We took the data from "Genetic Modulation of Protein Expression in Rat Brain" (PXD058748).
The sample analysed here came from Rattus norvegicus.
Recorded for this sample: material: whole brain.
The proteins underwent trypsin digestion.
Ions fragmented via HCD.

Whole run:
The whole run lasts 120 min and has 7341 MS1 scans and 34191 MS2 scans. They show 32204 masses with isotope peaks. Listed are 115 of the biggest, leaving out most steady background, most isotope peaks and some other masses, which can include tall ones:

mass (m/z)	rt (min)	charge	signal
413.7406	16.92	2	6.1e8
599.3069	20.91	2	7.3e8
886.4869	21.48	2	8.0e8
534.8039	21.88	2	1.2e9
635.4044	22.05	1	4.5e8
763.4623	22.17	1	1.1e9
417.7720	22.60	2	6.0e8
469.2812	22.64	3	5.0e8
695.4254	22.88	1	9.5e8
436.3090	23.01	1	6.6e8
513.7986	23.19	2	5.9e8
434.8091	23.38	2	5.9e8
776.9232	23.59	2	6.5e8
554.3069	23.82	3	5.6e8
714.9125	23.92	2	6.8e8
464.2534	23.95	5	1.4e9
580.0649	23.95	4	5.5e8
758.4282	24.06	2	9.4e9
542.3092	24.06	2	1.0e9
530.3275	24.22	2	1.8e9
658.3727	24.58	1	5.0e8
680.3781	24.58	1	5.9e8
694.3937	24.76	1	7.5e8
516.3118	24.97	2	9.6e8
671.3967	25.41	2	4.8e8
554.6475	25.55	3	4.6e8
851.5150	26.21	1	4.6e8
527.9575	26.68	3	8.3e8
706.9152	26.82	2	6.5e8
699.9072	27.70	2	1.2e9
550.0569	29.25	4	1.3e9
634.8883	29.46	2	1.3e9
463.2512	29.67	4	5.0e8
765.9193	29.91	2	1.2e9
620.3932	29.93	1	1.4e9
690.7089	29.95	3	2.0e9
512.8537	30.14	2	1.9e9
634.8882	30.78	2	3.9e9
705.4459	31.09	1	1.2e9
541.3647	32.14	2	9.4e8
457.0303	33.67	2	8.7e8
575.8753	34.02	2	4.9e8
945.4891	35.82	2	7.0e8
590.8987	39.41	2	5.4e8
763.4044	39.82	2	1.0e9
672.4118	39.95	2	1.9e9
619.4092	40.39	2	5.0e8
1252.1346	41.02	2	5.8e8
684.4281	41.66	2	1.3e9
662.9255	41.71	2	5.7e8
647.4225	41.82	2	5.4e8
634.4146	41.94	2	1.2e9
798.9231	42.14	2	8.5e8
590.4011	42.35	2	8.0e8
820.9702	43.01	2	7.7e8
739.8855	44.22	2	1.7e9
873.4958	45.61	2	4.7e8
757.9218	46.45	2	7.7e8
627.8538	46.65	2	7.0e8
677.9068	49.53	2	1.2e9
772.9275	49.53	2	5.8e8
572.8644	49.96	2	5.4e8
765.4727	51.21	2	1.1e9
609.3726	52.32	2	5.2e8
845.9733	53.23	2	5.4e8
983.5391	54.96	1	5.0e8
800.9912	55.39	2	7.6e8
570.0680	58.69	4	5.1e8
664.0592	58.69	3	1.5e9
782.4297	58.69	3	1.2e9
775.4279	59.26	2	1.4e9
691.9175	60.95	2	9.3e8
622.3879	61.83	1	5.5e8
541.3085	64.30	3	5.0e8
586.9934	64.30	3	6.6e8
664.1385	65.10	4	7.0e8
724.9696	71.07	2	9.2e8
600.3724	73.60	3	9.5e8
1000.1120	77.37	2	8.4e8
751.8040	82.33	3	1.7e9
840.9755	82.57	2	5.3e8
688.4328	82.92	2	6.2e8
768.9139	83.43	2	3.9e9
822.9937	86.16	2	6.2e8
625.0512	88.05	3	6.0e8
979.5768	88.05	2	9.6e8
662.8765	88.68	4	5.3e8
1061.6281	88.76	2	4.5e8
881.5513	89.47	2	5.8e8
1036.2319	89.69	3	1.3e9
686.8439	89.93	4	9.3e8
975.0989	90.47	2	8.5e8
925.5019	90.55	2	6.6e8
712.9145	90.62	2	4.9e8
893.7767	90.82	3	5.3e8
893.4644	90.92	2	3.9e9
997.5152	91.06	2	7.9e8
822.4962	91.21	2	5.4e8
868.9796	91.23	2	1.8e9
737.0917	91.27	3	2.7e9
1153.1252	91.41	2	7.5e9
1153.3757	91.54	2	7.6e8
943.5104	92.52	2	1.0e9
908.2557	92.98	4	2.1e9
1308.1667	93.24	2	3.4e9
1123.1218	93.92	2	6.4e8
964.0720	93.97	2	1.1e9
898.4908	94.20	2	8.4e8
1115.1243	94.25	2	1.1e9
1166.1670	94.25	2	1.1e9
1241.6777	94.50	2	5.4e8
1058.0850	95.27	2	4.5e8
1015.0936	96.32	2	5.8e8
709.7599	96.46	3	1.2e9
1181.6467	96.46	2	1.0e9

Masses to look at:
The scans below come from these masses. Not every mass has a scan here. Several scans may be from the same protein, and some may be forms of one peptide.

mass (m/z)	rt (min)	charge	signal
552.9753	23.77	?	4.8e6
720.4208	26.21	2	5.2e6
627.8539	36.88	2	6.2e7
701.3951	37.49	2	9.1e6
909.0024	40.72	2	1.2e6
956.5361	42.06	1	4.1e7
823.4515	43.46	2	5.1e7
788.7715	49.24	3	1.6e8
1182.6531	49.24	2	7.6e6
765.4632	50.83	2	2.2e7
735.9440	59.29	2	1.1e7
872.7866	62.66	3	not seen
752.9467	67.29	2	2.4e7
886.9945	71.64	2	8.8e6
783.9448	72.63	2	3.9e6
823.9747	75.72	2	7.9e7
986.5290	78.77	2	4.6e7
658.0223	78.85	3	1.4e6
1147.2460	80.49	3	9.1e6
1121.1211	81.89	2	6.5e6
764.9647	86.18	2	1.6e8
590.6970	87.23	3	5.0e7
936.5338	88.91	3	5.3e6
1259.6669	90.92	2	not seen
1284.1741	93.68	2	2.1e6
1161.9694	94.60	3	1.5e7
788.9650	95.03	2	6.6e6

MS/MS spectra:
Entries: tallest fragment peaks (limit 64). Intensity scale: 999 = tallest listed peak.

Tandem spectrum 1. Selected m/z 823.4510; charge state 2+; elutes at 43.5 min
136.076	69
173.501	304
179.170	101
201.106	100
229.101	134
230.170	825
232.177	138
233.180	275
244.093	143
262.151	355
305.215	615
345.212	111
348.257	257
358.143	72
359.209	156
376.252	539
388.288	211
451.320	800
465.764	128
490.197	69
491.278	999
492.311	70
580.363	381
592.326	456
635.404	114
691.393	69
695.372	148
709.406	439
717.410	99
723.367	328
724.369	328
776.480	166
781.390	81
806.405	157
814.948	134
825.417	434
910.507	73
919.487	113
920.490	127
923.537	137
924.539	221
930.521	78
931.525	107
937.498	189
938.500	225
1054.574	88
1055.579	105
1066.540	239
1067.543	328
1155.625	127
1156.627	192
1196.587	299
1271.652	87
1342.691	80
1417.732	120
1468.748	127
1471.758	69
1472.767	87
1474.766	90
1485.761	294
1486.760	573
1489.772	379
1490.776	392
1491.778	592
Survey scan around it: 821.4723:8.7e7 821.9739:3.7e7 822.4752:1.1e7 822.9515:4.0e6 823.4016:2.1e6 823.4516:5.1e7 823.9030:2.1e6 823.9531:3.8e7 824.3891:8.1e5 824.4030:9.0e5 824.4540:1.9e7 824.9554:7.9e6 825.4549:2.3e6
Peptide call: [TMTpro]-ADTMTLEEK[TMTpro]
Match probability: 0.99
From: Neuronal-specific septin-3 (Septin3, Q9WU34)
Peaks accounted for:
305.215: intact tag
348.257: a1
376.252: b1
451.320: y1
491.278: b2
580.363: y2
592.326: b3
691.393: y3-H2O
695.372: a4
709.406: y3
723.367: b4
806.405: b5-H2O
919.487: b6-H2O
920.490: b6-H2O iso1
923.537: y5
937.498: b6
1054.574: y6
1055.579: y6 iso1
1066.540: b7
1155.625: y7

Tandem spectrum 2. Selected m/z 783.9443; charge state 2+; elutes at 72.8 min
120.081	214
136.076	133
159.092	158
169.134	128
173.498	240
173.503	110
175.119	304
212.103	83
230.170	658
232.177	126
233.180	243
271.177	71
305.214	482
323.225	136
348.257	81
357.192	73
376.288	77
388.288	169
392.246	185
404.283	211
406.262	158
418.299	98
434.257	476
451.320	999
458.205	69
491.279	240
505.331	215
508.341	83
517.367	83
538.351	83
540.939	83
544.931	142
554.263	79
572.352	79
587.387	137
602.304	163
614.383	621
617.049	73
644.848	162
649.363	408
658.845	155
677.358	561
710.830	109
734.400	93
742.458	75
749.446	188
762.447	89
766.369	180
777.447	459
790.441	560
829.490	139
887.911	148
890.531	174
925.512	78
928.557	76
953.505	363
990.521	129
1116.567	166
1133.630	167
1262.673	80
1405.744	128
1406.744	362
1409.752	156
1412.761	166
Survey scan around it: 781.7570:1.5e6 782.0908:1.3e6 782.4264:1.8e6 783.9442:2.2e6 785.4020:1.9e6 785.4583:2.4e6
Peptide call: [TMTpro]-EGWLYYK[TMTpro]
Match probability: 0.99
From: Rho GTPase activating protein 23 (Arhgap23, F1M2D4)
Peaks accounted for:
136.076: immonium Y
159.092: immonium W
305.214: intact tag
357.192: int. GWL
406.262: a1
434.257: b1
451.320: y1
491.279: b2
614.383: y2
649.363: a3
677.358: b3
762.447: a4
777.447: y3
790.441: b4
890.531: y4
925.512: a5
953.505: b5
1116.567: b6
1133.630: y6

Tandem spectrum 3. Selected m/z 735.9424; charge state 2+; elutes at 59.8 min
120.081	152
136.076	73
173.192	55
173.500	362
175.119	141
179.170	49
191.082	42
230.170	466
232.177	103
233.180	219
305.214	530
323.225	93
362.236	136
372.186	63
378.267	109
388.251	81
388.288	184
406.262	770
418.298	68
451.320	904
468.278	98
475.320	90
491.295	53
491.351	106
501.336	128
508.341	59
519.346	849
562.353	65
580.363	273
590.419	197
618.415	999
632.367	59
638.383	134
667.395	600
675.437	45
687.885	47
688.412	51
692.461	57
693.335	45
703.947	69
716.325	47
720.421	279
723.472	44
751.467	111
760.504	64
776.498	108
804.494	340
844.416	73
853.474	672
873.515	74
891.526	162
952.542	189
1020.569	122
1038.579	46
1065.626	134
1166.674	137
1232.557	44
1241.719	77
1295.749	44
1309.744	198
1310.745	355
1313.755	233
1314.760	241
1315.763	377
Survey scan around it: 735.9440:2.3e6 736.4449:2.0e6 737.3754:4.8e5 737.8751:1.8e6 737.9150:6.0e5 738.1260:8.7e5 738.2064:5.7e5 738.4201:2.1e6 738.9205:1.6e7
Peptide call: [TMTpro]-TLVWSEK[TMTpro]
Match probability: 0.99
From: Leukotriene A-4 hydrolase (Lta4h, P30349)
Peaks accounted for:
305.214: intact tag
378.267: a1
406.262: b1
451.320: y1
491.351: a2
501.336: b2-H2O
519.346: b2
562.353: y2-H2O
580.363: y2
590.419: a3
618.415: b3
667.395: y3
776.498: a4
804.494: b4
853.474: y4
873.515: b5-H2O
891.526: b5
952.542: y5
1020.569: b6
1065.626: y6

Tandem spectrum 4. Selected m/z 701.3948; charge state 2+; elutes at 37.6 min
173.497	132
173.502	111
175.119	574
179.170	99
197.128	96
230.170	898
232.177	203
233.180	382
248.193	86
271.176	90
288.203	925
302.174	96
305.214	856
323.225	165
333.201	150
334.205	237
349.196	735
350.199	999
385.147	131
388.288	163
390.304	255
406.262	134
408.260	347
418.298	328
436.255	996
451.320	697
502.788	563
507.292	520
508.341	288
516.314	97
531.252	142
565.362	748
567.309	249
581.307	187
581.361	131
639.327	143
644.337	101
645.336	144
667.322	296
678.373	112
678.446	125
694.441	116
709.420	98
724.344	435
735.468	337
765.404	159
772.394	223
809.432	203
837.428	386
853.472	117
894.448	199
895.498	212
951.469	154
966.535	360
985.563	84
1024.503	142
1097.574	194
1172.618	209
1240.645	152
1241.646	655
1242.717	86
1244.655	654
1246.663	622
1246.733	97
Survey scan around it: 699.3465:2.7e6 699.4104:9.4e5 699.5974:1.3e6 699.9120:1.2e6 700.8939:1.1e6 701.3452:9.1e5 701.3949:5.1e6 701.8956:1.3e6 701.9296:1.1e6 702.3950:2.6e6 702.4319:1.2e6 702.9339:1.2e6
Peptide call: [TMTpro]-MAC[Carbamidomethyl]GLGGK[TMTpro]
Match probability: 0.99
From: Importin 5 (Ipo5, A0ABK0LAL4)
Peaks accounted for:
305.214: intact tag
408.260: a1
436.255: b1
451.320: y1
507.292: b2
508.341: y2
565.362: y3
639.327: a3
667.322: b3
678.446: y4
724.344: b4
735.468: y5
809.432: a5
837.428: b5
894.448: b6
895.498: y6
951.469: b7
966.535: y7

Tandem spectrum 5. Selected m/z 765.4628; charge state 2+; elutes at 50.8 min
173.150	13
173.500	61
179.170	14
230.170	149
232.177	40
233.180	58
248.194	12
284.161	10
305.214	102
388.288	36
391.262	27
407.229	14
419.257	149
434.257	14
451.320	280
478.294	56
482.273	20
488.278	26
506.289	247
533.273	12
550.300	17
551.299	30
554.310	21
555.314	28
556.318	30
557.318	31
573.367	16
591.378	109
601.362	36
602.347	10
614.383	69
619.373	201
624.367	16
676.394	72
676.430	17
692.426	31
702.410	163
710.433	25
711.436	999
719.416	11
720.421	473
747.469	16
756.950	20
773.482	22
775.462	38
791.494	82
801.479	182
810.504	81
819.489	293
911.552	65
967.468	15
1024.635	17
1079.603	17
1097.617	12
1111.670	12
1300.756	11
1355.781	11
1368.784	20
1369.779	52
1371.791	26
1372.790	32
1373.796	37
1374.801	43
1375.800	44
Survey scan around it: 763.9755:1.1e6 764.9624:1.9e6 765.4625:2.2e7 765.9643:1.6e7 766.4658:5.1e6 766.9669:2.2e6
Peptide call: [TMTpro]-NSITVPYK[TMTpro]
Match probability: 0.99
From: RCG49429 (rCG_49429, A6J305)
Peaks accounted for:
305.214: intact tag
391.262: a1
419.257: b1
451.320: y1
478.294: a2
488.278: b2-H2O
506.289: b2
591.378: a3
601.362: b3-H2O
602.347: b3-NH3
614.383: y2
619.373: b3
692.426: a4
702.410: b4-H2O
711.436: y3
720.421: b4
756.950: p-NH3^2
791.494: a5
801.479: b5-H2O
810.504: y4
819.489: b5
911.552: y5
1024.635: y6
1079.603: b7
1111.670: y7

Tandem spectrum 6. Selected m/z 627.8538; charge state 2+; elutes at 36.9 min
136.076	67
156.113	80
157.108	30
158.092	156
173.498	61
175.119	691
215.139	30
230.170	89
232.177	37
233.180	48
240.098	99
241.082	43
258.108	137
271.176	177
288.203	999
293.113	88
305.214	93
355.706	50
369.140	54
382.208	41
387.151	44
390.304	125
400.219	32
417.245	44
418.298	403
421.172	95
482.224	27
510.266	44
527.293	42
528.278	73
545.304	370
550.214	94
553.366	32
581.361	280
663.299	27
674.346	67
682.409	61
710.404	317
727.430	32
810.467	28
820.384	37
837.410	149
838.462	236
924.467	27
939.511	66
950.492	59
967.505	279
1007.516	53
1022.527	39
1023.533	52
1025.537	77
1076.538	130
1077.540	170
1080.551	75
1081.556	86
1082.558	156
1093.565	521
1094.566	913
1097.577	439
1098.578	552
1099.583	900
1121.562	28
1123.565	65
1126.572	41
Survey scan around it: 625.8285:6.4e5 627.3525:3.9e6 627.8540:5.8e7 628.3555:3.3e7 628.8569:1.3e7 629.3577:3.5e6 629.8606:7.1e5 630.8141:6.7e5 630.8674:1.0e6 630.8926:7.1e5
Peptide call: [TMTpro]-LYEQEIR
Match probability: 0.50
Alternative assignments: [TMTpro]-IYQEEIR [0.15]
Peaks accounted for (best match):
136.076: immonium Y
157.108: y1-H2O
158.092: y1-NH3
175.119: y1
240.098: int. EQ-H2O
258.108: int. EQ
271.176: y2-NH3
288.203: y2
293.113: int. YE
305.214: intact tag
369.140: int. EQE-H2O
387.151: int. EQE
390.304: a1
400.219: y3-NH3
417.245: y3
418.298: b1
421.172: int. YEQ
527.293: y4-H2O
528.278: y4-NH3
545.304: y4
550.214: int. YEQE
553.366: a2
581.361: b2
674.346: y5
682.409: a3
710.404: b3
810.467: a4
820.384: y6-NH3
837.410: y6
838.462: b4
939.511: a5
967.505: b5

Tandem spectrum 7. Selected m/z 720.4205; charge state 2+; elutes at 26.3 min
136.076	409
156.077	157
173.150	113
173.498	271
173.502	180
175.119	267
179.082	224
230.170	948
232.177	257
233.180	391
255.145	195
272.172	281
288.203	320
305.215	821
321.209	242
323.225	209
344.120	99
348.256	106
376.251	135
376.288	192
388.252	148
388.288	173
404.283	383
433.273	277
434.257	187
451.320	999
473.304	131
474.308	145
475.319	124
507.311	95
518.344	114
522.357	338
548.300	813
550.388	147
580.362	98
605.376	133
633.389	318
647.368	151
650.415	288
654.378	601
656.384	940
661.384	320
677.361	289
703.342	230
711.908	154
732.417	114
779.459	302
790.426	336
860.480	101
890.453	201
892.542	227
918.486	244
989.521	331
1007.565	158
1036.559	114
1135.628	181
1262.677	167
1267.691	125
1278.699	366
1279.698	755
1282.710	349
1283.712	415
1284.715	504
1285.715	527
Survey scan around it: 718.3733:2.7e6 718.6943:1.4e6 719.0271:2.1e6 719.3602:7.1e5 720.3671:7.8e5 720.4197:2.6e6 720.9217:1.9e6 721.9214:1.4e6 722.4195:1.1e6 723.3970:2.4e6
Peptide call: [TMTpro]-QDLEQAK[TMTpro]
Match probability: 0.99
From: Coiled-coil and C2 domain-containing protein 1B (Cc2d1b, Q5FVK6)
Peaks accounted for:
305.215: intact tag
433.273: b1
451.320: y1
522.357: y2
548.300: b2
633.389: a3
650.415: y3
661.384: b3
711.908: p-NH3^2
779.459: y4
790.426: b4
892.542: y5
918.486: b5
989.521: b6
1007.565: y6

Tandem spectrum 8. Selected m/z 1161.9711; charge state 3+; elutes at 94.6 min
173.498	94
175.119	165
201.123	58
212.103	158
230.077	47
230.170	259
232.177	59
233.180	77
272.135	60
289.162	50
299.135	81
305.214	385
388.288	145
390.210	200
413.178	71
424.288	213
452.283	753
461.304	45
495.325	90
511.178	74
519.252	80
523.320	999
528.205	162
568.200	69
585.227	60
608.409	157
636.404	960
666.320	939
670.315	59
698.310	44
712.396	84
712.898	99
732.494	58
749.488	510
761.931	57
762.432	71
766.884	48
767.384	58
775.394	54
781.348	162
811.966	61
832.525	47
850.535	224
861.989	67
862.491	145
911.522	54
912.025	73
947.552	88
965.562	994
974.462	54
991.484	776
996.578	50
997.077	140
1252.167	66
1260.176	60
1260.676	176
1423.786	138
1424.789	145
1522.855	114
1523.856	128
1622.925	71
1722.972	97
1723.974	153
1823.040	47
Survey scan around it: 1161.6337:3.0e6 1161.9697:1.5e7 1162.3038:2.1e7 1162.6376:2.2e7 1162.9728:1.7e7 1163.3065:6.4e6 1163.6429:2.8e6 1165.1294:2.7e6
Peptide call: [TMTpro]-FAILTDPNSNDGLVTVVK[TMTpro]PIDFETNR
Match probability: 0.99
From: Cadherin-2 (Cdh2, Q9Z1Y3)
Peaks accounted for:
175.119: y1
201.123: int. VT
212.103: int. PN
230.077: int. ND
272.135: y2-NH3
289.162: y2
299.135: int. PNS
305.214: intact tag
390.210: y3
413.178: int. PNSN
424.288: a1
452.283: b1
495.325: a2
519.252: y4
523.320: b2
528.205: int. PNSND
585.227: int. PNSNDG
608.409: a3
636.404: b3
666.320: y5
712.396: y9^2
712.898: y9^2 iso1
732.494: int. TVVK[TMTpro]
749.488: b4
761.931: y10^2
762.432: y10^2 iso1
781.348: y6
832.525: b5-H2O
850.535: b5
861.989: y12^2
911.522: y13^2
912.025: y13^2 iso1
947.552: b6-H2O
965.562: b6
974.462: y8-NH3
991.484: y8
996.578: y15^2
1260.176: y20^2
1260.676: y20^2 iso1
1423.786: y9
1424.789: y9 iso1
1522.855: y10
1523.856: y10 iso1
1722.972: y12
1723.974: y12 iso1

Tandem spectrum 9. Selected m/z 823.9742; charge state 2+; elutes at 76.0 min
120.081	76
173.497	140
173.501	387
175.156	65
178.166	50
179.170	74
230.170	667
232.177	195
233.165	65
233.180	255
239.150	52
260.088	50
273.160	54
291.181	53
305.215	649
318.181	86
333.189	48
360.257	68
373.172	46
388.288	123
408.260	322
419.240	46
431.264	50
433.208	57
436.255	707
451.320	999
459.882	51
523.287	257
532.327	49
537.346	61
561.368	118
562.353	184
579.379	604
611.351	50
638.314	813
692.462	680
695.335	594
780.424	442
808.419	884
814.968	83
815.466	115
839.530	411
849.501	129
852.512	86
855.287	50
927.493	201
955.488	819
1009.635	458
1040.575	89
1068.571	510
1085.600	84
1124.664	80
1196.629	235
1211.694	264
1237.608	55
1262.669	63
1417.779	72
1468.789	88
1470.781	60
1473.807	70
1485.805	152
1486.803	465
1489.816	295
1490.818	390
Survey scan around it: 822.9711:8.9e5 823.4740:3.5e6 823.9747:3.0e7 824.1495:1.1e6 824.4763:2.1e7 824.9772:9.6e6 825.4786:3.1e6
Peptide call: [TMTpro]-MSDGLFLQK[TMTpro]
Match probability: 0.99
From: Isocitrate dehydrogenase [NAD] subunit alpha, mitochondrial (Idh3a, Q99NA5)
Peaks accounted for:
120.081: immonium F
260.088: int. SDG
305.215: intact tag
318.181: int. GLF
373.172: int. SDGL
408.260: a1
431.264: int. GLFL
433.208: int. DGLF
436.255: b1
451.320: y1
523.287: b2
561.368: y2-H2O
562.353: y2-NH3
579.379: y2
638.314: b3
692.462: y3
695.335: b4
780.424: a5
808.419: b5
814.968: p-H2O^2
815.466: p-NH3^2
839.530: y4
927.493: a6
955.488: b6
1009.635: y6
1040.575: a7
1068.571: b7
1124.664: y7
1196.629: b8
1211.694: y8

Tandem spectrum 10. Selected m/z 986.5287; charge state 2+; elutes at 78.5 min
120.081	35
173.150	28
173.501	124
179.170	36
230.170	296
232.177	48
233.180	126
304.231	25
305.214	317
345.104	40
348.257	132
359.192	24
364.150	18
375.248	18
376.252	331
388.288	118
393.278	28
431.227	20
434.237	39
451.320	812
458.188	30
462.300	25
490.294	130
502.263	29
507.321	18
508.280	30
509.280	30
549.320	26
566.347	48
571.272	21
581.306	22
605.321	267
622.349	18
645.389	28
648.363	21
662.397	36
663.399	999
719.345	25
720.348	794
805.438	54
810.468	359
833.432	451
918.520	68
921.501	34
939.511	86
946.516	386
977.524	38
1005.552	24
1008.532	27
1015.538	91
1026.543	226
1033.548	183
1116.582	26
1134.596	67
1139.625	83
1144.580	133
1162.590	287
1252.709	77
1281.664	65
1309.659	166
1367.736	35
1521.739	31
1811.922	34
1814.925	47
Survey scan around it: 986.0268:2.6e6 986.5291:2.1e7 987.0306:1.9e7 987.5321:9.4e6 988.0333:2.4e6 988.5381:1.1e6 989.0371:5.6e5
Peptide call: [TMTpro]-ANDDLLSEFPDK[TMTpro]
Match probability: 0.99
From: Disks large homolog 4 (Dlg4, P31016)
Peaks accounted for:
120.081: immonium F
305.214: intact tag
345.104: int. NDD
348.257: a1
364.150: int. SEF
376.252: b1
451.320: y1
458.188: int. NDDL
462.300: a2
490.294: b2
549.320: y2-NH3
566.347: y2
605.321: b3
645.389: y3-H2O
663.399: y3
720.348: b4
805.438: a5
810.468: y4
833.432: b5
918.520: a6
921.501: y5-H2O
939.511: y5
946.516: b6
977.524: p-H2O^2
1005.552: a7
1008.532: y6-H2O
1015.538: b7-H2O
1026.543: y6
1033.548: b7
1134.596: a8
1139.625: y7
1144.580: b8-H2O
1162.590: b8
1252.709: y8
1281.664: a9
1309.659: b9
1367.736: y9
1521.739: b11

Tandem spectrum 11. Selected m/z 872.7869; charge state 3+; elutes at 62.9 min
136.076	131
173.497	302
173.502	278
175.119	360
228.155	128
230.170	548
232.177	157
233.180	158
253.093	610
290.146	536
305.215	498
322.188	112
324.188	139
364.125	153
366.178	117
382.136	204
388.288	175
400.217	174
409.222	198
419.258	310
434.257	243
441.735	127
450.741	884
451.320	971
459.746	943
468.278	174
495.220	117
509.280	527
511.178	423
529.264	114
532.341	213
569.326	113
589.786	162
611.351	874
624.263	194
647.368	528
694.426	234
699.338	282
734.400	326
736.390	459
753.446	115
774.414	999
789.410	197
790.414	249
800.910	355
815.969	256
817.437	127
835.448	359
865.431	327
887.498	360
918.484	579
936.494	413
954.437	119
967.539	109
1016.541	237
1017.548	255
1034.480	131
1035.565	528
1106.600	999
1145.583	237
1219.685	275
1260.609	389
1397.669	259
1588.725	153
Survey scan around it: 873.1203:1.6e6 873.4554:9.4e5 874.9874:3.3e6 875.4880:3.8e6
Peptide call: [TMTpro]-NLDSTTVAIHDEEIYC[Carbamidomethyl]K[TMTpro]
Match probability: 0.99
From: Cysteine and glycine-rich protein 2 (Csrp2, Q62908)
Peaks accounted for:
136.076: immonium Y
253.093: int. HD
305.215: intact tag
322.188: int. AIH
364.125: int. HDE-H2O
366.178: int. IHD
382.136: int. HDE
419.258: b1
451.320: y1
495.220: int. IHDE
511.178: int. HDEE
532.341: b2
611.351: y2
647.368: b3
699.338: y8^2
734.400: b4
736.390: b11^2
774.414: y3
800.910: b12^2
817.437: b5-H2O
835.448: b5
865.431: b13^2
887.498: y4
918.484: b6-H2O
936.494: b6
1016.541: y5
1017.548: b7-H2O
1035.565: b7
1106.600: b8
1145.583: y6
1219.685: b9
1260.609: y7
1397.669: y8

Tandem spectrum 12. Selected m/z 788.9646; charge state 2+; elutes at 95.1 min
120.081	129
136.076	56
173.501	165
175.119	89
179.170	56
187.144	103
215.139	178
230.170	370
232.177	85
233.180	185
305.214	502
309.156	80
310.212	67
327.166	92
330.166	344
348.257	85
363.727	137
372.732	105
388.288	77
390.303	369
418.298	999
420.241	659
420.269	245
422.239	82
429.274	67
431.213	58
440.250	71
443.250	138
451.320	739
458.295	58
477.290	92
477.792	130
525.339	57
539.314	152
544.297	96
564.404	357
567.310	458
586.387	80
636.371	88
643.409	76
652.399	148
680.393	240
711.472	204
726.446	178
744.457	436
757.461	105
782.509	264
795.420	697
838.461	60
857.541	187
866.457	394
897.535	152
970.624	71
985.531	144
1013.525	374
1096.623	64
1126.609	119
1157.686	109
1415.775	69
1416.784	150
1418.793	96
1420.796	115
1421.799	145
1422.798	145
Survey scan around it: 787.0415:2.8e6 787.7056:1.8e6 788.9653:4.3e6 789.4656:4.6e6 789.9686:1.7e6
Peptide call: [TMTpro]-DFIDAFLK[TMTpro]
Match probability: 0.99
From: Cytochrome P450 2J3 (Cyp2j3, P51590) (or a close relative)
Peaks accounted for:
120.081: immonium F
305.214: intact tag
420.241: b1
451.320: y1
539.314: a2
564.404: y2
567.310: b2
652.399: a3
680.393: b3
711.472: y3
782.509: y4
795.420: b4
838.461: a5
866.457: b5
897.535: y5
985.531: a6
1013.525: b6
1126.609: b7
1157.686: y7

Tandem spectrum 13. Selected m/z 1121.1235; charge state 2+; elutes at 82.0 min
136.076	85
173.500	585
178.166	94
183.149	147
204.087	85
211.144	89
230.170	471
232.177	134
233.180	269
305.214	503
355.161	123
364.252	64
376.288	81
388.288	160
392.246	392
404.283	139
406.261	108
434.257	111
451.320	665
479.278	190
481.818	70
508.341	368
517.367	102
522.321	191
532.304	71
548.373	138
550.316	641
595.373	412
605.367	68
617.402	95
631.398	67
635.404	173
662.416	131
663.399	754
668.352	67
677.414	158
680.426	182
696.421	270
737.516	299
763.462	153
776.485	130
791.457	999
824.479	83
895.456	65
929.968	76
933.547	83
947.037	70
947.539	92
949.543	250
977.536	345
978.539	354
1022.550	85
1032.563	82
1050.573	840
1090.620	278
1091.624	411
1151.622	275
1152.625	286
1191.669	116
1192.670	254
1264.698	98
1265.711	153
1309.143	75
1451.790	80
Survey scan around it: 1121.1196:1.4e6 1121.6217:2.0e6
Peptide call: [TMTpro]-SSALQWLTPEQTSGK[TMTpro]
Match probability: 0.99
From: Leukotriene A-4 hydrolase (Lta4h, P30349)
Peaks accounted for:
305.214: intact tag
355.161: int. PEQ
364.252: a1
392.246: b1
451.320: y1
479.278: b2
508.341: y2
522.321: a3
532.304: b3-H2O
550.316: b3
595.373: y3
635.404: a4
663.399: b4
696.421: y4
763.462: a5
791.457: b5
824.479: y5
949.543: a6
977.536: b6
978.539: b6 iso1
1032.563: y7-H2O
1050.573: y7
1090.620: b7
1151.622: y8
1152.625: y8 iso1
1191.669: b8
1264.698: y9

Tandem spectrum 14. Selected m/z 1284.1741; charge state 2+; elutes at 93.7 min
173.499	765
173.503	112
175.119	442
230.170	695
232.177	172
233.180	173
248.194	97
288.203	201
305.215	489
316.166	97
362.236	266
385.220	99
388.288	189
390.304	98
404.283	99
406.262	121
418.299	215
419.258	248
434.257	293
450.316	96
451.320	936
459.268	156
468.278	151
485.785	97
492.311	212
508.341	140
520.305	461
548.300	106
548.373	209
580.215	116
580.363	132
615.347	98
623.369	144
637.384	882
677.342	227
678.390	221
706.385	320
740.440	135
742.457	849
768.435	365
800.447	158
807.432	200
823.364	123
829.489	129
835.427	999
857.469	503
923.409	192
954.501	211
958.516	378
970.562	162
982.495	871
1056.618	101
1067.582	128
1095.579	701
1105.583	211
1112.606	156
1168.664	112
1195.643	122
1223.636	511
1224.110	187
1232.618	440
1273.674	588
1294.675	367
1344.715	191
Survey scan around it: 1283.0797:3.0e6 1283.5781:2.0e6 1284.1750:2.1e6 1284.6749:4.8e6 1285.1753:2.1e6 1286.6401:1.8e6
Peptide call: [TMTpro]-GGTWEFLQAPAFTGYGEK[TMTpro]
Match probability: 0.99
From: Sortilin-related receptor (Sorl1, P0DSP1)
Peaks accounted for:
305.215: intact tag
316.166: int. PAF
362.236: b1
419.258: b2
451.320: y1
492.311: a3
520.305: b3
580.363: y2
637.384: y3
678.390: a4
706.385: b4
800.447: y4
807.432: a5
835.427: b5
857.469: y5
954.501: a6
958.516: y6
982.495: b6
1067.582: a7
1095.579: b7
1105.583: y7
1195.643: a8
1223.636: b8
1273.674: y9
1294.675: b9
1344.715: y10

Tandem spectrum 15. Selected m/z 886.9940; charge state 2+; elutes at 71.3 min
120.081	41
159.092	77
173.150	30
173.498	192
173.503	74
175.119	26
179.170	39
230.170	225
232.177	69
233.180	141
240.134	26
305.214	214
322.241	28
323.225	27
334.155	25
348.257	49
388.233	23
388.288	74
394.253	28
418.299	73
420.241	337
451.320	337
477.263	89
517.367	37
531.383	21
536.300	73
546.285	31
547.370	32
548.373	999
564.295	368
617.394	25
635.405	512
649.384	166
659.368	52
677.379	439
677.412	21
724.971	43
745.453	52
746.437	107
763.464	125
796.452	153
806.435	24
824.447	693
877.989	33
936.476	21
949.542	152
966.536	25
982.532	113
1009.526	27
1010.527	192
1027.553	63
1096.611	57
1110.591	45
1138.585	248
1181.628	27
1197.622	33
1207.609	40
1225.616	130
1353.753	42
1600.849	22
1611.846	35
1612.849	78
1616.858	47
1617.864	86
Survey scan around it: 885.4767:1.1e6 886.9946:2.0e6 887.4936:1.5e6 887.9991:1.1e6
Peptide call: [TMTpro]-DGSLFWQSPK[TMTpro]
Match probability: 0.99
From: Ubiquitin-like modifier activating enzyme 6 (Uba6, A0ABK0LTY5)
Peaks accounted for:
120.081: immonium F
159.092: immonium W
305.214: intact tag
334.155: int. FW
420.241: b1
451.320: y1
477.263: b2
536.300: a3
546.285: b3-H2O
548.373: y2
564.295: b3
617.394: y3-H2O
635.405: y3
649.384: a4
659.368: b4-H2O
677.379: b4
745.453: y4-H2O
746.437: y4-NH3
763.464: y4
796.452: a5
806.435: b5-H2O
824.447: b5
877.989: p-H2O^2
949.542: y5
982.532: a6
1010.527: b6
1096.611: y6
1110.591: a7
1138.585: b7
1197.622: a8
1207.609: b8-H2O
1225.616: b8
1353.753: y9

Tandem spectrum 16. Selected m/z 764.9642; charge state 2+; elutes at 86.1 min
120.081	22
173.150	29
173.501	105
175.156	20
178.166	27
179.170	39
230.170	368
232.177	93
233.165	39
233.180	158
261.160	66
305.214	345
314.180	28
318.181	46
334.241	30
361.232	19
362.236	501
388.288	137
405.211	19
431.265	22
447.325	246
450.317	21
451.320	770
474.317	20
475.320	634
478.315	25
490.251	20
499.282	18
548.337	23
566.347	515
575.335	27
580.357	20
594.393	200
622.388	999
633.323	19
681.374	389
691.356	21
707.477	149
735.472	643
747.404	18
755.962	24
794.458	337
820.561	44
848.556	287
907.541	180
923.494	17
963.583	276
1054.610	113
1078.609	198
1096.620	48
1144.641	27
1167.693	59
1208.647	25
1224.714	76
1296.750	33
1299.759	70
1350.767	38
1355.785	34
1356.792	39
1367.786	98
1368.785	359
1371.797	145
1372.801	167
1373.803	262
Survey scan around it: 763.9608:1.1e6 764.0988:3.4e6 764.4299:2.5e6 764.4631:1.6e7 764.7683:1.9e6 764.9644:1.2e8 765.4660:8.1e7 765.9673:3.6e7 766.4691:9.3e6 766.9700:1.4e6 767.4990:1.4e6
Peptide call: [TMTpro]-GLFIIDDK[TMTpro]
Match probability: 0.50
Alternative assignments: [TMTpro]-GLFLIDDK[TMTpro] [0.50]
The sequence fits with Ile and with Leu.
From: Peroxiredoxin-1 (Prdx1, Q63716) (or a close relative)
Peaks accounted for (best match):
120.081: immonium F
233.165: int. LF-CO
261.160: int. LF
305.214: intact tag
334.241: a1
362.236: b1
447.325: a2
451.320: y1
475.320: b2
548.337: y2-H2O
566.347: y2
594.393: a3
622.388: b3
681.374: y3
707.477: a4
735.472: b4
755.962: p-H2O^2
794.458: y4
820.561: a5
848.556: b5
907.541: y5
963.583: b6
1054.610: y6
1078.609: b7
1167.693: y7

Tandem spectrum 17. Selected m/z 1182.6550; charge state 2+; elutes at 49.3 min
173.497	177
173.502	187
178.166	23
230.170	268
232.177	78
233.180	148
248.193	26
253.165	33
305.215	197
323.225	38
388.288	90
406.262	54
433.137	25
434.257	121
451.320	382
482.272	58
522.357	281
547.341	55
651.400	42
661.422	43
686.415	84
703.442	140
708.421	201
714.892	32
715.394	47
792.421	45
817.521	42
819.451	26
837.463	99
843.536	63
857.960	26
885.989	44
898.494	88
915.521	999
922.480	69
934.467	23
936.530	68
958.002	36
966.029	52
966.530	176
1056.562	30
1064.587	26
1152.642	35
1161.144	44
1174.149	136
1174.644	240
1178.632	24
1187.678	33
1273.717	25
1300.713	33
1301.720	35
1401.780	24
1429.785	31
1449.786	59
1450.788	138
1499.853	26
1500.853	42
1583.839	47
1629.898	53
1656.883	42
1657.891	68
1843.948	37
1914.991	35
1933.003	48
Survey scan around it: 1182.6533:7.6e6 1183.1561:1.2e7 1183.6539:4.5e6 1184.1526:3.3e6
Peptide call: [TMTpro]-ELRPDGTLNQVEGEAK[TMTpro]
Match probability: 0.99
From: Apolipoprotein D (Apod, A6IRW7)
Peaks accounted for:
305.215: intact tag
406.262: a1
434.257: b1
451.320: y1
482.272: int. LRPD
522.357: y2
547.341: b2
651.400: y3
686.415: b3-NH3
703.442: b3
708.421: y4
714.892: b10^2
715.394: b10^2 iso1
819.451: y5-H2O
837.463: y5
898.494: b5-NH3
915.521: b5
936.530: y6
966.029: y15^2
1056.562: b7-NH3
1064.587: y7
1174.149: p-NH3^2
1174.644: p-NH3^2 iso1
1178.632: y8
1273.717: y9-H2O
1300.713: b9
1301.720: b9 iso1
1449.786: y11
1656.883: b12
1657.891: b12 iso1

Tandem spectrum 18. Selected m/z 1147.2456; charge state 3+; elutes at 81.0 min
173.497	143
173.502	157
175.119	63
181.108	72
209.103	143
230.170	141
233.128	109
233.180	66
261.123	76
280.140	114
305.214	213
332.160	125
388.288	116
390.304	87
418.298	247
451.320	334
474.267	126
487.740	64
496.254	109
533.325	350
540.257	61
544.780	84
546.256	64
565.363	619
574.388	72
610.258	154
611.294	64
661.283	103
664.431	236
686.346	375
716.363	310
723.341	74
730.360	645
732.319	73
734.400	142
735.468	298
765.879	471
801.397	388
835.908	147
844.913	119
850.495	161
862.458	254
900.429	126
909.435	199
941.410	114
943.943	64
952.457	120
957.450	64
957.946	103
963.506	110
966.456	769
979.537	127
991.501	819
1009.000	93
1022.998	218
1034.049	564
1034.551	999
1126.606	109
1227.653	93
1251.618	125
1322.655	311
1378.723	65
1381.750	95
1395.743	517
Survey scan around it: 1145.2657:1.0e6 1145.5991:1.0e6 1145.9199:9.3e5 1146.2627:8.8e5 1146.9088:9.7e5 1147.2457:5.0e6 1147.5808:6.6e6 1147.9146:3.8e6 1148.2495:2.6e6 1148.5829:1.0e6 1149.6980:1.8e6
Peptide call: [TMTpro]-IDSNQEPYAHAASENIPATFEDAVNK[TMTpro]
Match probability: 0.99
From: Malic enzyme (Me2, A0A0G2K502)
Peaks accounted for:
181.108: int. AH-CO
209.103: int. AH
233.128: int. PY-CO
261.123: int. PY
280.140: int. AHA
305.214: intact tag
332.160: int. PYA
390.304: a1
418.298: b1
451.320: y1
533.325: b2
540.257: int. PYAHA
546.256: int. PATFE
565.363: y2
611.294: int. PYAHAA
661.283: int. PATFED
664.431: y3
730.360: b10^2
734.400: b4
735.468: y4
765.879: b11^2
801.397: b12^2
835.908: b13-H2O^2
844.913: b13^2
850.495: y5
862.458: b5
900.429: b14-H2O^2
909.435: b14^2
957.450: b15-H2O^2
957.946: b15-NH3^2
963.506: a6
966.456: b15^2
979.537: y6
991.501: b6
1022.998: b16^2
1126.606: y7
1227.653: y8
1251.618: b8
1322.655: b9
1378.723: y10-NH3
1395.743: y10

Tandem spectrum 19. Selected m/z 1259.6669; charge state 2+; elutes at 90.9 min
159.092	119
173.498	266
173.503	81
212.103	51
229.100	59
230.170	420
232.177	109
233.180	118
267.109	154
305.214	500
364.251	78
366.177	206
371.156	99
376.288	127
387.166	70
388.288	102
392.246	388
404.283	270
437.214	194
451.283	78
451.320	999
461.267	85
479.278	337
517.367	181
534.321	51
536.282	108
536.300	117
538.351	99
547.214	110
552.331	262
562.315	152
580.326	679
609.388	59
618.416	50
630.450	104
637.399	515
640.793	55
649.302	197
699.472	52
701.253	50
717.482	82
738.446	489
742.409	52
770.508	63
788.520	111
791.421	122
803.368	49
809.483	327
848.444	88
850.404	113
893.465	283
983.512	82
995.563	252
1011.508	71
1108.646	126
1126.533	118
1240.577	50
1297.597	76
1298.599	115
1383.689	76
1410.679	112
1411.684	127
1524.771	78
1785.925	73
Peptide call: [TMTpro]-SSTPNGYDNGIIWATWK[TMTpro]
Match probability: 0.99
From: Fibrinogen gamma chain (Fgg, P02680)
Peaks accounted for:
159.092: immonium W
212.103: int. PN
305.214: intact tag
364.251: a1
392.246: b1
451.283: a2
451.320: y1
461.267: b2-H2O
479.278: b2
547.214: int. PNGYD
552.331: a3
562.315: b3-H2O
580.326: b3
637.399: y2
738.446: y3
791.421: b5
809.483: y4
848.444: b6
983.512: a7
995.563: y5
1011.508: b7
1108.646: y6
1126.533: b8
1240.577: b9
1297.597: b10
1298.599: b10 iso1
1410.679: b11
1411.684: b11 iso1

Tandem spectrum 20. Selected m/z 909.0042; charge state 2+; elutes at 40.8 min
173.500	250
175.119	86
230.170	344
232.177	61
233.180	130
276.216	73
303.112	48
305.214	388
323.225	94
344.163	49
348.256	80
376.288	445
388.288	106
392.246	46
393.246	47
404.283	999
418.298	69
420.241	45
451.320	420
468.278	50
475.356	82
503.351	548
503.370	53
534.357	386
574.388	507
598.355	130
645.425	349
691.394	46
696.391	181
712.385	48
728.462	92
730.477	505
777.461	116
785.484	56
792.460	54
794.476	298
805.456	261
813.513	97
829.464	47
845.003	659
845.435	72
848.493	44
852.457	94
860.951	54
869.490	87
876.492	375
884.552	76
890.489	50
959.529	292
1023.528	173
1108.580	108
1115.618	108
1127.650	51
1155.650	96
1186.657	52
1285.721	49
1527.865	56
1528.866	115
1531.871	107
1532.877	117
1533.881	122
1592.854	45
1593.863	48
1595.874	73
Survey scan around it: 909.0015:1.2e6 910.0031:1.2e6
Peptide call: [TMTpro]-VVAAC[Carbamidomethyl]AM[Oxidation]PVM[Oxidation]K[TMTpro]
Match probability: 0.99
From: NADH-ubiquinone oxidoreductase 75 kDa subunit, mitochondrial (Ndufs1, Q66HF1)
Peaks accounted for:
303.112: int. AAC[Carbamidomethyl]
305.214: intact tag
344.163: int. M[Oxidation]PV
376.288: a1
404.283: b1
451.320: y1
475.356: a2
503.351: b2
534.357: y2-CH4SO
574.388: b3
598.355: y2
645.425: b4
730.477: y4-CH4SO
777.461: a5
794.476: y4
805.456: b5
848.493: a6
876.492: b6
959.529: b7-CH4SO
1023.528: b7
1108.580: y7-CH4SO
1155.650: b9-CH4SO

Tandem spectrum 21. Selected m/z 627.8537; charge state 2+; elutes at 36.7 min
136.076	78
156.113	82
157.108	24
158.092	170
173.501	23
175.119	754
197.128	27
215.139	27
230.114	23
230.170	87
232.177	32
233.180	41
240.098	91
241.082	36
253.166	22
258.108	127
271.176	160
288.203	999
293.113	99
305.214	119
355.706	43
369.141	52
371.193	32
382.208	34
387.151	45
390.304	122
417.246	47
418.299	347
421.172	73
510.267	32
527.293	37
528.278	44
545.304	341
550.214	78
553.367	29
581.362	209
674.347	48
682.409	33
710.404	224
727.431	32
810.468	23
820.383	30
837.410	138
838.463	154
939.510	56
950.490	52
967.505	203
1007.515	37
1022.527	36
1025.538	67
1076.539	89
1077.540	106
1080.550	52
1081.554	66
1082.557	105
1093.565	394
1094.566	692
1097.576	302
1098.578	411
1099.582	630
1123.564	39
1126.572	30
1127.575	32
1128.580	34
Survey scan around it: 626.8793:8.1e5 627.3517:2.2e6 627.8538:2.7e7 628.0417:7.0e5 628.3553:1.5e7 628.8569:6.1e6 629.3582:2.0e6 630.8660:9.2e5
Peptide call: [TMTpro]-LYEQEIR
Match probability: 0.55
Alternative assignments: [TMTpro]-IYQEEIR [0.05]
Peaks accounted for (best match):
136.076: immonium Y
157.108: y1-H2O
158.092: y1-NH3
175.119: y1
230.114: int. EQ-CO
240.098: int. EQ-H2O
258.108: int. EQ
271.176: y2-NH3
288.203: y2
293.113: int. YE
305.214: intact tag
369.141: int. EQE-H2O
371.193: int. QEI
387.151: int. EQE
390.304: a1
417.246: y3
418.299: b1
421.172: int. YEQ
527.293: y4-H2O
528.278: y4-NH3
545.304: y4
550.214: int. YEQE
553.367: a2
581.362: b2
674.347: y5
682.409: a3
710.404: b3
810.468: a4
820.383: y6-NH3
837.410: y6
838.463: b4
939.510: a5
967.505: b5

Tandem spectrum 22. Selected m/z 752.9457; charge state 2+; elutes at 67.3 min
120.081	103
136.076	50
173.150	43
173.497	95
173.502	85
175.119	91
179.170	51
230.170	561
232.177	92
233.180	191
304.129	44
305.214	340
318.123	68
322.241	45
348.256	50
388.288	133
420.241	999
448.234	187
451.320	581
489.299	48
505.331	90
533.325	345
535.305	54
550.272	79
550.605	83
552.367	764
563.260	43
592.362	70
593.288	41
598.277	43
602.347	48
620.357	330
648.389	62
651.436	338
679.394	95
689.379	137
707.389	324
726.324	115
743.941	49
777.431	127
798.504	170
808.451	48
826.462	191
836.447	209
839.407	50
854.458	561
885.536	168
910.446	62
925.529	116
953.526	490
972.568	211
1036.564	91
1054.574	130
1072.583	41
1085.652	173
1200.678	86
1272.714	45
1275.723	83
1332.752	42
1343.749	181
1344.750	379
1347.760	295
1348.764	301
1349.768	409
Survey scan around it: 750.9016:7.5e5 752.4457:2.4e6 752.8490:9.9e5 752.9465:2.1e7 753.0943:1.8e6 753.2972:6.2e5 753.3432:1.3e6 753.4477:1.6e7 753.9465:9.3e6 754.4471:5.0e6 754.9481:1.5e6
Peptide call: [TMTpro]-DLSSFVTK[TMTpro]
Match probability: 0.99
From: Kinesin-like protein (Kif3b, A0ABK0LAF7)
Peaks accounted for:
120.081: immonium F
305.214: intact tag
420.241: b1
451.320: y1
505.331: a2
533.325: b2
552.367: y2
592.362: a3
602.347: b3-H2O
620.357: b3
651.436: y3
679.394: a4
689.379: b4-H2O
707.389: b4
743.941: p-H2O^2
798.504: y4
826.462: a5
836.447: b5-H2O
854.458: b5
885.536: y5
925.529: a6
953.526: b6
972.568: y6
1036.564: b7-H2O
1054.574: b7
1085.652: y7

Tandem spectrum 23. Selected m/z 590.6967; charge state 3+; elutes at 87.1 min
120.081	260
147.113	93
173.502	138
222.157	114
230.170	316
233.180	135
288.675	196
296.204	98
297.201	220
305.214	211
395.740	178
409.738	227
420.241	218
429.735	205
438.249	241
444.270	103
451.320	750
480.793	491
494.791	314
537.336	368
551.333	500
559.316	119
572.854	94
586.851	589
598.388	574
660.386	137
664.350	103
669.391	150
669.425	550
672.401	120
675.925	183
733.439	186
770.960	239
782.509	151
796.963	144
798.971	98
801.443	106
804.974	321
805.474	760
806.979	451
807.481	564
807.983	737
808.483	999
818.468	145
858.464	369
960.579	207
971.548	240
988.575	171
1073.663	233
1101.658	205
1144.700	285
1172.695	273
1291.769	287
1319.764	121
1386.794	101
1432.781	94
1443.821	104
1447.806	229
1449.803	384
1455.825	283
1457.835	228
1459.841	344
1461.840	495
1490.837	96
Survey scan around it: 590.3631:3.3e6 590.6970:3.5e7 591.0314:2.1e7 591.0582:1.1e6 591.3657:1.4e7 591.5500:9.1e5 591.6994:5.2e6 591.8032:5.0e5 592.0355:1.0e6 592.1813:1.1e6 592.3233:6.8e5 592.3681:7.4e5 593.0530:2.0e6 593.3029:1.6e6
Peptide call: [TMTpro]-DRLEGLLAFK[TMTpro]
Match probability: 0.99
From: Methylglutaconyl-CoA hydratase, mitochondrial (Auh, F1LU71)
Peaks accounted for:
120.081: immonium F
288.675: b2^2
305.214: intact tag
409.738: b4^2
420.241: b1
429.735: b5-NH3^2
438.249: b5^2
451.320: y1
494.791: b6^2
551.333: b7^2
559.316: b2-NH3
586.851: b8^2
598.388: y2
660.386: b9^2
669.425: y3
672.401: b3-NH3
675.925: y9^2
782.509: y4
801.443: b4-NH3
818.468: b4
858.464: b5-NH3
960.579: a6
971.548: b6-NH3
988.575: b6
1073.663: a7
1101.658: b7
1144.700: a8
1172.695: b8
1291.769: a9
1319.764: b9

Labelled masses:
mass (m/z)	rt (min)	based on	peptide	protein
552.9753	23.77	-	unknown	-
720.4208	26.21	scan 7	[TMTpro]-QDLEQAK[TMTpro]	Cc2d1b
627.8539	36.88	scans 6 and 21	[TMTpro]-LYEQEIR (uncertain)	-
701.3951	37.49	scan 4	[TMTpro]-MAC[Carbamidomethyl]GLGGK[TMTpro]	Ipo5
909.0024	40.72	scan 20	[TMTpro]-VVAAC[Carbamidomethyl]AM[Oxidation]PVM[Oxidation]K[TMTpro]	Ndufs1
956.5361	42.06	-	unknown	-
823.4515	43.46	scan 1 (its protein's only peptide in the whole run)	[TMTpro]-ADTMTLEEK[TMTpro]	Septin3 (rests on one peptide)
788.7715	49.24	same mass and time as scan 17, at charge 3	[TMTpro]-ELRPDGTLNQVEGEAK[TMTpro]	Apod
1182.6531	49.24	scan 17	[TMTpro]-ELRPDGTLNQVEGEAK[TMTpro]	Apod
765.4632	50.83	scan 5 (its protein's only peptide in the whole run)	[TMTpro]-NSITVPYK[TMTpro]	RCG49429 (A6J305) (rests on one peptide)
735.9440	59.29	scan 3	[TMTpro]-TLVWSEK[TMTpro]	Lta4h
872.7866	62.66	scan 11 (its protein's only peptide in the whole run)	[TMTpro]-NLDSTTVAIHDEEIYC[Carbamidomethyl]K[TMTpro]	Csrp2 (rests on one peptide)
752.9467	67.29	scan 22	[TMTpro]-DLSSFVTK[TMTpro]	Kif3b
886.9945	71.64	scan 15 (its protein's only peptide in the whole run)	[TMTpro]-DGSLFWQSPK[TMTpro]	Uba6 (rests on one peptide)
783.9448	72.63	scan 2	[TMTpro]-EGWLYYK[TMTpro]	Arhgap23
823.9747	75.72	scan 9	[TMTpro]-MSDGLFLQK[TMTpro]	Idh3a
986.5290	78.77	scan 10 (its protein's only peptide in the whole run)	[TMTpro]-ANDDLLSEFPDK[TMTpro]	Dlg4 (rests on one peptide)
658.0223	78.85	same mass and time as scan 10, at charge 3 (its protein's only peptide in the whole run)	[TMTpro]-ANDDLLSEFPDK[TMTpro]	Dlg4 (rests on one peptide)
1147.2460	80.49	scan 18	[TMTpro]-IDSNQEPYAHAASENIPATFEDAVNK[TMTpro]	Me2
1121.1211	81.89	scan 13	[TMTpro]-SSALQWLTPEQTSGK[TMTpro]	Lta4h
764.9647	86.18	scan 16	[TMTpro]-GLFIIDDK[TMTpro] (I or L uncertain)	Prdx1 (or a close relative)
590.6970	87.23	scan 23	[TMTpro]-DRLEGLLAFK[TMTpro]	Auh
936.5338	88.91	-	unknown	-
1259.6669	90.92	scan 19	[TMTpro]-SSTPNGYDNGIIWATWK[TMTpro]	Fgg
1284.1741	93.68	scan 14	[TMTpro]-GGTWEFLQAPAFTGYGEK[TMTpro]	Sorl1
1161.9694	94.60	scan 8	[TMTpro]-FAILTDPNSNDGLVTVVK[TMTpro]PIDFETNR	Cdh2
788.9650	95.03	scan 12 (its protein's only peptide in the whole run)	[TMTpro]-DFIDAFLK[TMTpro]	Cyp2j3 (or a close relative) (rests on one peptide)

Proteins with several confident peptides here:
- Scans 3 and 13: 2 peptides of Leukotriene A-4 hydrolase (Lta4h, P30349). These scans cover residues 113-127 and 219-225 of its 611 residues.